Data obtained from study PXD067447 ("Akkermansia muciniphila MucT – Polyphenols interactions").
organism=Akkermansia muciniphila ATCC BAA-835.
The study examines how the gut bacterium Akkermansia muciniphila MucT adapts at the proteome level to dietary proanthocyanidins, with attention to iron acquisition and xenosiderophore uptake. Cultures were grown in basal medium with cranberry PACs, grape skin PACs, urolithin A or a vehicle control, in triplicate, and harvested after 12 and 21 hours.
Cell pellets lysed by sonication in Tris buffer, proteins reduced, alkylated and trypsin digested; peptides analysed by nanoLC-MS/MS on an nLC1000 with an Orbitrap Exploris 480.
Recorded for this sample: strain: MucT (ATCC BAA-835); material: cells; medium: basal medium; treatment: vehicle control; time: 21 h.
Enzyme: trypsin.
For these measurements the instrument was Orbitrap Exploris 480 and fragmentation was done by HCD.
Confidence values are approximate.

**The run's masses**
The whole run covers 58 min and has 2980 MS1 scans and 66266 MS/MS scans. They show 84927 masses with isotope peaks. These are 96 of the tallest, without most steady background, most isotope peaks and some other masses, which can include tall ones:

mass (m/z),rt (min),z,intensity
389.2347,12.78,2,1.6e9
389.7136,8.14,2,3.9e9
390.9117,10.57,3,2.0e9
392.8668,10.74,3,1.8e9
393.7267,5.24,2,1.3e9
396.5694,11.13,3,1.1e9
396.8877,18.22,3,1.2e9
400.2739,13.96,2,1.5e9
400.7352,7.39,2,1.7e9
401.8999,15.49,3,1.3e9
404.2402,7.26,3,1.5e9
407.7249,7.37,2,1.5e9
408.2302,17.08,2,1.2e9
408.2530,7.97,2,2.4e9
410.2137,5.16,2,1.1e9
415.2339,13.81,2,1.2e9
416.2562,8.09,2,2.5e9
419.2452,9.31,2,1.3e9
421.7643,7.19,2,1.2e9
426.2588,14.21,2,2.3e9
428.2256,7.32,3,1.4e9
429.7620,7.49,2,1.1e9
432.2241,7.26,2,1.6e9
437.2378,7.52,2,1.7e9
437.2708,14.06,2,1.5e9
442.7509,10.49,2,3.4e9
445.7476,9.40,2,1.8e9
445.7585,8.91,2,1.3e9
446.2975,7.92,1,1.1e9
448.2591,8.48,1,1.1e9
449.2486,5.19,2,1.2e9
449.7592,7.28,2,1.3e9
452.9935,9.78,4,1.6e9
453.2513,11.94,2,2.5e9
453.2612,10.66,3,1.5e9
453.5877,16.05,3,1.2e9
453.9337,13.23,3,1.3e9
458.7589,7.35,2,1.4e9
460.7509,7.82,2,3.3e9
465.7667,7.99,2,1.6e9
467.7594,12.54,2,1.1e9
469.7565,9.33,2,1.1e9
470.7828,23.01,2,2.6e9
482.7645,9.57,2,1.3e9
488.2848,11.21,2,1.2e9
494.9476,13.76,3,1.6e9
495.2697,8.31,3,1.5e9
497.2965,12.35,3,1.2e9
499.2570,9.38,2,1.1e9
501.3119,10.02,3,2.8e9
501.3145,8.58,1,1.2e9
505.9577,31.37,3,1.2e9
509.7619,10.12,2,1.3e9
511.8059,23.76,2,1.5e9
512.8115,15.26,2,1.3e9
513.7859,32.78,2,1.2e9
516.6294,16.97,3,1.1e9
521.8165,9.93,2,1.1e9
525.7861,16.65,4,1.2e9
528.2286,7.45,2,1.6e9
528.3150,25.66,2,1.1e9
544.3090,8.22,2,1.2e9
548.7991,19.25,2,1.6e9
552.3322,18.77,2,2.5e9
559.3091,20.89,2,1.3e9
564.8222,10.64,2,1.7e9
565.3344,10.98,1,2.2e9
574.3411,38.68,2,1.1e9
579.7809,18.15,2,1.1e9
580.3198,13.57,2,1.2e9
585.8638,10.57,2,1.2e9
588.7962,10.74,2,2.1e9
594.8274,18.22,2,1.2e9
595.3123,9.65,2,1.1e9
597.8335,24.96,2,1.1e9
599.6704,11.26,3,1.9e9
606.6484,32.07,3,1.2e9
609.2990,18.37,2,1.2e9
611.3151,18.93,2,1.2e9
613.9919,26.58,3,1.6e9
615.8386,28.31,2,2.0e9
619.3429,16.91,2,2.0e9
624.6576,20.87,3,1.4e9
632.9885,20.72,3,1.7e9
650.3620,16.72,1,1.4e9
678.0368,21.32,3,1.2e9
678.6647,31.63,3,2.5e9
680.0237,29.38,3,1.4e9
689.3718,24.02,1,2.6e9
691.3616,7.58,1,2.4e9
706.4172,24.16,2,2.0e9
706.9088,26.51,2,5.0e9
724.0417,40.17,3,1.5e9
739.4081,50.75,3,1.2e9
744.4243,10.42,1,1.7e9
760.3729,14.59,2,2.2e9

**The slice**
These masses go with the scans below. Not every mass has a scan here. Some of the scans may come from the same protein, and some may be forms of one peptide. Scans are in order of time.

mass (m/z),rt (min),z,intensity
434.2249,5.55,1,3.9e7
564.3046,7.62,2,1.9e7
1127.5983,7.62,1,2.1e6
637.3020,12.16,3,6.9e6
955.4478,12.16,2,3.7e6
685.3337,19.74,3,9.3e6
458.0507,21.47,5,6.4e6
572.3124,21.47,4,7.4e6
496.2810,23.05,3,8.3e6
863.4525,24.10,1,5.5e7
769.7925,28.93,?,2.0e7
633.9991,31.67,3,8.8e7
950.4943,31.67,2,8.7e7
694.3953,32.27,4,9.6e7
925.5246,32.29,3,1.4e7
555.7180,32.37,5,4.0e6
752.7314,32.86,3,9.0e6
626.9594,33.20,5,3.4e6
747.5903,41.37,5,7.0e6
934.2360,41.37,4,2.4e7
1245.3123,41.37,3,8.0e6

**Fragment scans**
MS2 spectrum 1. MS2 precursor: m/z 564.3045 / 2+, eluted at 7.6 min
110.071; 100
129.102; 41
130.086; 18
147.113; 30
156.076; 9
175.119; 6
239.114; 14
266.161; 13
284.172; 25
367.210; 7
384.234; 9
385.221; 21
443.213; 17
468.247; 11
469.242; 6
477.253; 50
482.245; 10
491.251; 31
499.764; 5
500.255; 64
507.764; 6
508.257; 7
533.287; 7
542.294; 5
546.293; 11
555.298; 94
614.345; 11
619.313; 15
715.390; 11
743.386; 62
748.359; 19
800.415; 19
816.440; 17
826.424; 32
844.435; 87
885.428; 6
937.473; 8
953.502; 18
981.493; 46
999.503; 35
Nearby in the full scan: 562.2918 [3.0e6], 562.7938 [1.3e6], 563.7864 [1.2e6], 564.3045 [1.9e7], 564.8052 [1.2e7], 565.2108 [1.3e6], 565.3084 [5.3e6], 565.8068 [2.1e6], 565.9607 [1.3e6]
Peptide call: INRVMETHK
Estimated probability: 0.99
Fragment assignments: 110.07 is Imm-H, 129.10 is y1-H2O, 130.09 is y1-NH3, 147.11 is y1, 239.11 is int. TH, 266.16 is y2-H2O, 284.17 is y2, 367.21 is b3-NH3, 384.23 is b3, 385.22 is y3, 482.25 is b8-H2O²⁺, 491.25 is b8²⁺, 507.76 is y8²⁺, 555.30 is p-H2O²⁺, 614.35 is b5, 715.39 is a6, 743.39 is b6, 816.44 is a7, 826.42 is b7-H2O, 844.44 is b7, 953.50 is a8, 981.49 is b8

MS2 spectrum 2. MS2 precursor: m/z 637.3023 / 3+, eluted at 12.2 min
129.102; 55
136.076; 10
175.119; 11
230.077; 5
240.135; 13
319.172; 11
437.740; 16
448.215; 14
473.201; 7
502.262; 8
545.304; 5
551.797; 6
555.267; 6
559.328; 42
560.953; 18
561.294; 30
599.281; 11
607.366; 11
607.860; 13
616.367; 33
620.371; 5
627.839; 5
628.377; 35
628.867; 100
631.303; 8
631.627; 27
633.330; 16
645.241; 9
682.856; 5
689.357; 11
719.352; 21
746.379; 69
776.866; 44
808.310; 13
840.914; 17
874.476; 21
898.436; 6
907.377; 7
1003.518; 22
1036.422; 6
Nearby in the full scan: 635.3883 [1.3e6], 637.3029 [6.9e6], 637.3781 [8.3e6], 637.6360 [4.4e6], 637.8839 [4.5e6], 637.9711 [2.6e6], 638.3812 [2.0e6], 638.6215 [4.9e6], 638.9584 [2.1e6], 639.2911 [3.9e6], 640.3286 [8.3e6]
Peptide call: NDKDGDYVEKGQLEGSR
Estimated probability: 0.99
Fragment assignments: 136.08 is Imm-Y, 175.12 is y1, 230.08 is b2, 319.17 is y3, 437.74 is y8²⁺, 448.22 is y4, 473.20 is b4, 502.26 is y9²⁺, 551.80 is y10²⁺, 561.29 is y5, 631.30 is p-H2O³⁺, 631.63 is p-NH3³⁺, 633.33 is y11²⁺, 645.24 is b6, 689.36 is y6, 719.35 is y13²⁺, 746.38 is y7, 776.87 is y14²⁺, 808.31 is b7, 840.91 is y15²⁺, 874.48 is y8, 907.38 is b8, 1003.52 is y9, 1036.42 is b9

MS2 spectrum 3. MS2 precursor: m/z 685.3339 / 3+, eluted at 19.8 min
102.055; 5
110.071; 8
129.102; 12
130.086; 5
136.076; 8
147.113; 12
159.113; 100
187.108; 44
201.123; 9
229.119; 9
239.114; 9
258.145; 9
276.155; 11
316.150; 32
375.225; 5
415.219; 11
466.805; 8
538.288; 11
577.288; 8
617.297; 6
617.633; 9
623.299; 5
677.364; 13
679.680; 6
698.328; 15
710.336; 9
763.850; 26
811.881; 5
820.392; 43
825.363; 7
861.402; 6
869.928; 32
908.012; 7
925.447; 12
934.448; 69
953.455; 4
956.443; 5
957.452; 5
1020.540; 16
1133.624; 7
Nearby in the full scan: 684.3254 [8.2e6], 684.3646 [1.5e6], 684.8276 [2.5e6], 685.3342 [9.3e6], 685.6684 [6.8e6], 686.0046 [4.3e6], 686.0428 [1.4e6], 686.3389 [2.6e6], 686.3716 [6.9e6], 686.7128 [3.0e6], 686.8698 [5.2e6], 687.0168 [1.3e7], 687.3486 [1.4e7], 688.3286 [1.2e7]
Peptide call: SVEVLMGRNDKDGDYVEK
Estimated probability: 0.99
Fragment assignments: 102.06 is Imm-E, 129.10 is y1-H2O, 130.09 is y1-NH3, 136.08 is Imm-Y, 147.11 is y1, 159.11 is a2, 187.11 is b2, 201.12 is int. VE-CO, 229.12 is int. VE, 258.15 is y2-H2O, 276.16 is y2, 316.15 is b3, 375.23 is y3, 415.22 is b4, 538.29 is y4, 623.30 is y16³⁺, 698.33 is y12²⁺, 710.34 is y6, 763.85 is y13²⁺, 811.88 is y14-NH3²⁺, 820.39 is y14²⁺, 825.36 is y7, 869.93 is y15²⁺, 925.45 is y16-H2O²⁺, 934.45 is y16²⁺, 953.46 is y8

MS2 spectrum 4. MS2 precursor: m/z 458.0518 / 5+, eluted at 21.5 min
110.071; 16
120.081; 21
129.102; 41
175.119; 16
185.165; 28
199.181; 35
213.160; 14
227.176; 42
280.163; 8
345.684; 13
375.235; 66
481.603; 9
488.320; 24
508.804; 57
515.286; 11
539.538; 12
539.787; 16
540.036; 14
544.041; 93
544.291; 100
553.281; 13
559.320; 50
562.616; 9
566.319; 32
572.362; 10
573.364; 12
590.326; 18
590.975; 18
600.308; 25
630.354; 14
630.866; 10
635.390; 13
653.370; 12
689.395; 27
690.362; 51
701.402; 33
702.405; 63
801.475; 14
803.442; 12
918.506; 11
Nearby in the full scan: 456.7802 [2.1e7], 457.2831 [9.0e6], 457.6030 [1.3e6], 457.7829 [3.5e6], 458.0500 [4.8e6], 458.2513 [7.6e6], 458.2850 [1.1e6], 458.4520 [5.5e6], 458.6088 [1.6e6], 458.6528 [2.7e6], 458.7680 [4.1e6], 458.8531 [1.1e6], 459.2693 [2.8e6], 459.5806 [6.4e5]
Peptide call: INRVMETHKMKPGEFISLR
Estimated probability: 0.90
Fragment assignments: 110.07 is Imm-H, 120.08 is Imm-F, 175.12 is y1, 375.24 is y3, 481.60 is y12³⁺, 488.32 is y4, 515.29 is y13³⁺, 600.31 is b15³⁺, 635.39 is y5, 653.37 is y11²⁺, 803.44 is y7-H2O, 918.51 is y8

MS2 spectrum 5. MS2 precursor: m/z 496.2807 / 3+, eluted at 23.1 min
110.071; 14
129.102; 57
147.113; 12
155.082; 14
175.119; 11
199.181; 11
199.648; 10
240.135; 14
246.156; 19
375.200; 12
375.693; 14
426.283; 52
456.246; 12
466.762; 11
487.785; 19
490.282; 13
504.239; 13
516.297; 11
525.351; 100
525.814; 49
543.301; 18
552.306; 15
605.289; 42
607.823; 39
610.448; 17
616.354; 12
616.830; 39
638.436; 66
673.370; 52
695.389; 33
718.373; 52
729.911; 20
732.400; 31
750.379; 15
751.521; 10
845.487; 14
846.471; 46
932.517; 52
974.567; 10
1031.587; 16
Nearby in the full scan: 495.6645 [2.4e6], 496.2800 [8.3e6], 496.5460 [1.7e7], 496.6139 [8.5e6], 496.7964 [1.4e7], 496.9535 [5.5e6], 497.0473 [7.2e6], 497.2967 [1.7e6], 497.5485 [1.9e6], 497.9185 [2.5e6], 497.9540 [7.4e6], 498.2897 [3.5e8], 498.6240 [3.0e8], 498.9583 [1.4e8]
Peptide call: PGTSLVSLSDRNLK
Estimated probability: 0.99
Fragment assignments: 129.10 is y1-H2O, 147.11 is y1, 155.08 is b2, 456.25 is b5, 466.76 is y8²⁺, 516.30 is y9²⁺, 616.35 is y11²⁺, 695.39 is y13²⁺, 732.40 is y6, 845.49 is y7, 932.52 is y8, 1031.59 is y9

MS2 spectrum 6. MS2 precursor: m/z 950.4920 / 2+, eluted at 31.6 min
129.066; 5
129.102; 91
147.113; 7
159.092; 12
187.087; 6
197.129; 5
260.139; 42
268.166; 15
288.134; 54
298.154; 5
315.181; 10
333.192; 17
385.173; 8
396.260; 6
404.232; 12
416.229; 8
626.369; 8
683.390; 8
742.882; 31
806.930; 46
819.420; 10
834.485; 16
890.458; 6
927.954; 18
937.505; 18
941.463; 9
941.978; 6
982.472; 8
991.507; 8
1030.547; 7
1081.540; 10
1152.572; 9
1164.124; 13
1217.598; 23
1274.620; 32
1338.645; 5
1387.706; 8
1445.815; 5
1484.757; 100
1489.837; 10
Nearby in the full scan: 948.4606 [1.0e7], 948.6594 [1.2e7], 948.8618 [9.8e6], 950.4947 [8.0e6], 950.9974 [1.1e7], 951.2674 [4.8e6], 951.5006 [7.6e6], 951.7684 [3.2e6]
Peptide call: TWKPLGPETAGMQVAWK
Estimated probability: 0.99
Fragment assignments: 129.07 is int. AG, 129.10 is y1-H2O, 147.11 is y1, 159.09 is Imm-W, 260.14 is a2, 268.17 is int. PLG, 288.13 is b2, 315.18 is y2-H2O, 333.19 is y2, 385.17 is int. GPET, 396.26 is int. KPLG, 404.23 is y3, 416.23 is b3, 626.37 is b5, 683.39 is b6, 742.88 is y14²⁺, 806.93 is y15²⁺, 819.42 is y7, 890.46 is y8, 941.98 is p-NH3²⁺, 991.51 is y9, 1217.60 is y11, 1274.62 is y12, 1387.71 is y13, 1484.76 is y14

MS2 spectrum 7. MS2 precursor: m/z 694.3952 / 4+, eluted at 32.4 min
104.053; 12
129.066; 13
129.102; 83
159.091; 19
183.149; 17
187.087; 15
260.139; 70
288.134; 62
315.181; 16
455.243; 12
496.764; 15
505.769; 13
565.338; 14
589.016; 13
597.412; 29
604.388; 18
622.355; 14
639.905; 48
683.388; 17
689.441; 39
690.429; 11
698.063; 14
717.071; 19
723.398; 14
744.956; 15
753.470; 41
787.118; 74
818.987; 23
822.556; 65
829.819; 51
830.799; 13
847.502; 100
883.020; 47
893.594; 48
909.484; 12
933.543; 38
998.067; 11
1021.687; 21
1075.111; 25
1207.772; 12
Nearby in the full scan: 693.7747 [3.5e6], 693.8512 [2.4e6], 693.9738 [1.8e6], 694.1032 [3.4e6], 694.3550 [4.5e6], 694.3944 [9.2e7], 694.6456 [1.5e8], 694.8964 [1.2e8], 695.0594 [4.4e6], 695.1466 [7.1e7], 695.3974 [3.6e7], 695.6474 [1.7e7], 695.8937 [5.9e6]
Against scan 6, this peptide measures about 874.58 Da heavier. Recurring here: that scan's b2 and b6. Shifted by that mass: that scan's y1 to 1021.69 (y9 here), y2 to 1207.77 (y10 here).
Peptide call: TWKPLGPETAGMQVAWKAPKPVLLR
Estimated probability: 0.99
Fragment assignments: 104.05 is Imm-M, 129.07 is int. AG, 159.09 is Imm-W, 260.14 is a2, 288.13 is b2, 315.18 is int. WK, 455.24 is b8²⁺, 496.76 is b9-H2O²⁺, 505.77 is b9²⁺, 565.34 is y15³⁺, 589.02 is y16³⁺, 597.41 is y5, 604.39 is y10²⁺, 639.91 is y11²⁺, 683.39 is b6, 689.44 is y12²⁺, 698.06 is y19³⁺, 717.07 is y20³⁺, 744.96 is y13-NH3²⁺, 753.47 is y13²⁺, 787.12 is y22³⁺, 818.99 is y14²⁺, 822.56 is y7, 829.82 is y23³⁺, 847.50 is y15²⁺, 883.02 is y16²⁺, 893.59 is y8, 909.48 is b8, 933.54 is y17²⁺, 998.07 is y18²⁺, 1021.69 is y9, 1075.11 is y20²⁺, 1207.77 is y10

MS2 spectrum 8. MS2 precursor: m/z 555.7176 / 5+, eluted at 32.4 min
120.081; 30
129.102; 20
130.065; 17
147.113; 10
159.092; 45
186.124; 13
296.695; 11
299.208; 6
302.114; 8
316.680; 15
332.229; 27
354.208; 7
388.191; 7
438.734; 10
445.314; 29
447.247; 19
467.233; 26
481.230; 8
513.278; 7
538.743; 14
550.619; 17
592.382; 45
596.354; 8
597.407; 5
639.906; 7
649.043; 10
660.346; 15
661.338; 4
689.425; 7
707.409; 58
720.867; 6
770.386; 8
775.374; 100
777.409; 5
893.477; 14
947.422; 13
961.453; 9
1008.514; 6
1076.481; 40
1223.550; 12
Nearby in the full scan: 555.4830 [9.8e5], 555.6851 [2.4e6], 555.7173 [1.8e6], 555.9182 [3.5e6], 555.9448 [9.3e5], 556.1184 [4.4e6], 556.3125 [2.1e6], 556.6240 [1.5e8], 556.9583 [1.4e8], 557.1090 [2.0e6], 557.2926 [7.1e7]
Peptide call: TWKPLGPETAGMQVAWKAPKPVLLR
Estimated probability: 0.60
Fragment assignments: 159.09 is Imm-W, 299.21 is y5²⁺, 513.28 is b4, 597.41 is y5, 639.91 is y11²⁺

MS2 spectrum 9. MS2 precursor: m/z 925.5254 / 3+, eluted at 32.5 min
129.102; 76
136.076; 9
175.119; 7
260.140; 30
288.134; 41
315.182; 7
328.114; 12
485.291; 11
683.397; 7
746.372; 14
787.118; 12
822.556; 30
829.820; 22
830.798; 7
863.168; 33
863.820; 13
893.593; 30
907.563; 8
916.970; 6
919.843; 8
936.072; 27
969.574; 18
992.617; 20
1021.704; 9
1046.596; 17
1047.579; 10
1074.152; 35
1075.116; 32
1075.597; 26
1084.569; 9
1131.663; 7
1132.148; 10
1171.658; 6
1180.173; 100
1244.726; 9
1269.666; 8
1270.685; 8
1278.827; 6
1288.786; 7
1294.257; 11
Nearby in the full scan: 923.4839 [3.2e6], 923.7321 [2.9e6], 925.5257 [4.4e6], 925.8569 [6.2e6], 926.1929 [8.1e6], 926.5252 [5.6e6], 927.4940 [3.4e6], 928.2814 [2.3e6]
Same neutral mass as scan 7, in a different charge state and at about the same time. The peaks in common include that scan's b2, b6, y7, y8, y9, y20²⁺, y22³⁺ and y23³⁺.
Peptide call: TWKPLGPETAGMQVAWKAPKPVLLR
Estimated probability: 0.90
Fragment assignments: 175.12 is y1, 260.14 is a2, 288.13 is b2, 315.18 is int. WK, 485.29 is int. VAWK, 683.40 is b6, 787.12 is y22³⁺, 822.56 is y7, 829.82 is y23³⁺, 893.59 is y8, 919.84 is p-NH3³⁺, 1021.70 is y9, 1046.60 is y19²⁺, 1075.12 is y20²⁺, 1131.66 is y21²⁺, 1171.66 is y22-NH3²⁺, 1180.17 is y22²⁺, 1278.83 is y11

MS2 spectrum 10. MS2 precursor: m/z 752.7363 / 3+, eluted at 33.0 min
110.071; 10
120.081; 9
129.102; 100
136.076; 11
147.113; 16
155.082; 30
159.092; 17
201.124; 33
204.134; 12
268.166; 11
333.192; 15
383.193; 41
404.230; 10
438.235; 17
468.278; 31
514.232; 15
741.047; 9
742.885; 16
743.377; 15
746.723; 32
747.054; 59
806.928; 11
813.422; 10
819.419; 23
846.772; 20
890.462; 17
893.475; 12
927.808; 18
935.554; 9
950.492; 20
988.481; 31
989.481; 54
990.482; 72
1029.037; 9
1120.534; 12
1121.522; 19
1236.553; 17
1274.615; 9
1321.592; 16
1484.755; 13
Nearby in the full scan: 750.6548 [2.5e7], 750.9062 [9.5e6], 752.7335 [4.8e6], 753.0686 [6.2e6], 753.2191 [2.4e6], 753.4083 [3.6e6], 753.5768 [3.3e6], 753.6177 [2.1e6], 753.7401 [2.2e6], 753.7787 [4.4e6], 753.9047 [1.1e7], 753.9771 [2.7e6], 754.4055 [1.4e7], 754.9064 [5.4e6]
Relative to scan 6, this peptide measures about 356.22 Da heavier. Recurring here: scan 6's y2, y3, y7, y8, y12, y14, y14²⁺ and y15²⁺.
Peptide call: DLKTWKPLGPETAGMQVAWK
Estimated probability: 0.99
Fragment assignments: 129.10 is y1-H2O, 147.11 is y1, 159.09 is Imm-W, 201.12 is a2, 268.17 is int. PLG, 333.19 is y2, 404.23 is y3, 742.89 is y14²⁺, 746.72 is p-H2O³⁺, 747.05 is p-NH3³⁺, 806.93 is y15²⁺, 813.42 is b15²⁺, 819.42 is y7, 890.46 is y8, 950.49 is y17²⁺, 1274.62 is y12, 1484.76 is y14

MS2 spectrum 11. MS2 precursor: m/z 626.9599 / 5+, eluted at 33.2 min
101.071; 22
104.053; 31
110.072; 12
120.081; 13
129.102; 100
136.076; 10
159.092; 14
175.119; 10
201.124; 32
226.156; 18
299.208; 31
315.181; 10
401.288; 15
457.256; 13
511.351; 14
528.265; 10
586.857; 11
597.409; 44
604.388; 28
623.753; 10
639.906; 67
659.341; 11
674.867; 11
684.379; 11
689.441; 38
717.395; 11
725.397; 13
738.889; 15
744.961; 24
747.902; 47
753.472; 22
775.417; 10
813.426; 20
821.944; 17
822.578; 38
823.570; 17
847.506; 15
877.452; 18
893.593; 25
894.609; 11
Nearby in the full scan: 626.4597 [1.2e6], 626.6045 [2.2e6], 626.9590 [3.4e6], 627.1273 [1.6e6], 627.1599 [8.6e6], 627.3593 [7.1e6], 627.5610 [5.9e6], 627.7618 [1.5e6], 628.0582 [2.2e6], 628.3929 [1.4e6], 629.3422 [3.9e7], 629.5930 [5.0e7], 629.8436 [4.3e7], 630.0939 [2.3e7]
Against scan 7, this peptide measures about 356.21 Da heavier. Recurring here: that scan's y5, y8, y10²⁺, y11²⁺, y12²⁺, y13²⁺ and y15²⁺.
Peptide call: DLKTWKPLGPETAGMQVAWKAPKPVLLR
Estimated probability: 0.90
Fragment assignments: 101.07 is Imm-Q, 104.05 is Imm-M, 159.09 is Imm-W, 175.12 is y1, 201.12 is a2, 226.16 is int. KP, 299.21 is y5²⁺, 315.18 is int. WK, 401.29 is y3, 457.26 is int. AWKA, 511.35 is y9²⁺, 597.41 is y5, 604.39 is y10²⁺, 639.91 is y11²⁺, 674.87 is b12-H2O²⁺, 689.44 is y12²⁺, 744.96 is y13-NH3²⁺, 747.90 is b14²⁺, 753.47 is y13²⁺, 813.43 is b15²⁺, 847.51 is y15²⁺, 877.45 is b16²⁺, 893.59 is y8

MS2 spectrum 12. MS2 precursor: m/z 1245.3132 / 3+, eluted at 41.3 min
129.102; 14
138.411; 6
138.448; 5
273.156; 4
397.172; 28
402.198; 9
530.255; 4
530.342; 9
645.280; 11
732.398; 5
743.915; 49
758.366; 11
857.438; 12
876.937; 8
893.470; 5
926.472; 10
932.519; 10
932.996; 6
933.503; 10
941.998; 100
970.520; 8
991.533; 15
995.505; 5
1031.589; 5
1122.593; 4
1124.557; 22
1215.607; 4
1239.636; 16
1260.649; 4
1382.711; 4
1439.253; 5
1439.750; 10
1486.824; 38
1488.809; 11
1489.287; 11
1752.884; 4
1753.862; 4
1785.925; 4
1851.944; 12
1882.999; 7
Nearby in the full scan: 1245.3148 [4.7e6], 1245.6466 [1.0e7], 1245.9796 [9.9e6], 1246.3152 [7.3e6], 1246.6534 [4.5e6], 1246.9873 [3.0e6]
Relative to scan 5, this peptide measures about 2247.10 Da heavier. Shared peaks include scan 5's y6, y8 and y9.
Peptide call: SGKEQDIVLNMFKFDVPPSDPGTSLVSLSDRNLK
Estimated probability: 0.99
Fragment assignments: 129.10 is y1-H2O, 273.16 is b3, 397.17 is int. PPSD, 402.20 is b4, 530.26 is b5, 530.34 is y4, 645.28 is b6, 732.40 is y6, 743.92 is y14²⁺, 758.37 is b7, 857.44 is b8, 876.94 is b15²⁺, 893.47 is y17²⁺, 926.47 is b16²⁺, 932.52 is y8, 933.00 is y18-H2O²⁺, 933.50 is y18-H2O²⁺ M+1, 942.00 is y18²⁺, 970.52 is b9, 991.53 is y19²⁺, 1031.59 is y9, 1122.59 is y21²⁺, 1124.56 is b20²⁺, 1215.61 is b11, 1239.64 is p-NH3³⁺, 1382.71 is y25²⁺, 1439.25 is y26²⁺, 1439.75 is y26²⁺ M+1, 1486.82 is y14, 1752.88 is b15, 1785.93 is y17, 1851.94 is b16, 1883.00 is y18

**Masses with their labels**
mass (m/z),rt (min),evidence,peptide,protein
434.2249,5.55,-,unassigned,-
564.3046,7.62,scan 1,INRVMETHK,Hyalurononglucosaminidase (B2ULA9)
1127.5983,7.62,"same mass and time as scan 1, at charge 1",INRVMETHK,Hyalurononglucosaminidase (B2ULA9)
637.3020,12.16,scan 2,NDKDGDYVEKGQLEGSR,Hyalurononglucosaminidase (B2ULA9)
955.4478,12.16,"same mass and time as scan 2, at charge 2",NDKDGDYVEKGQLEGSR,Hyalurononglucosaminidase (B2ULA9)
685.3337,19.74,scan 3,SVEVLMGRNDKDGDYVEK,Hyalurononglucosaminidase (B2ULA9)
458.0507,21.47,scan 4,INRVMETHKMKPGEFISLR,Hyalurononglucosaminidase (B2ULA9)
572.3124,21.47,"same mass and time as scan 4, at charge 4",INRVMETHKMKPGEFISLR,Hyalurononglucosaminidase (B2ULA9)
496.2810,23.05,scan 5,PGTSLVSLSDRNLK,Hyalurononglucosaminidase (B2ULA9)
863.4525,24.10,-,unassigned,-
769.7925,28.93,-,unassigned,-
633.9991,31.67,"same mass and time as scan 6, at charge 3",TWKPLGPETAGMQVAWK,Hyalurononglucosaminidase (B2ULA9)
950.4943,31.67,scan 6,TWKPLGPETAGMQVAWK,Hyalurononglucosaminidase (B2ULA9)
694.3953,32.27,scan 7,TWKPLGPETAGMQVAWKAPKPVLLR,Hyalurononglucosaminidase (B2ULA9)
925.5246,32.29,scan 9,TWKPLGPETAGMQVAWKAPKPVLLR,Hyalurononglucosaminidase (B2ULA9)
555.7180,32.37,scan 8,TWKPLGPETAGMQVAWKAPKPVLLR (uncertain),"Hyalurononglucosaminidase (B2ULA9), if the peptide is right"
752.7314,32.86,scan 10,DLKTWKPLGPETAGMQVAWK,Hyalurononglucosaminidase (B2ULA9)
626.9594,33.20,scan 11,DLKTWKPLGPETAGMQVAWKAPKPVLLR,Hyalurononglucosaminidase (B2ULA9)
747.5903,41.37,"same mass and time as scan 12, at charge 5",SGKEQDIVLNMFKFDVPPSDPGTSLVSLSDRNLK,Hyalurononglucosaminidase (B2ULA9)
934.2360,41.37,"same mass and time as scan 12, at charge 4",SGKEQDIVLNMFKFDVPPSDPGTSLVSLSDRNLK,Hyalurononglucosaminidase (B2ULA9)
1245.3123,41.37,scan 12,SGKEQDIVLNMFKFDVPPSDPGTSLVSLSDRNLK,Hyalurononglucosaminidase (B2ULA9)

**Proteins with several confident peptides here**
- Scans 1, 2, 3, 4, 5, 6, 7, 9, 10, 11 and 12: 10 peptides of Hyalurononglucosaminidase (Amuc_0052, B2ULA9). These scans cover residues 638-690, 746-764 and 831-864 of its 953 residues. Scan 8 may belong here too.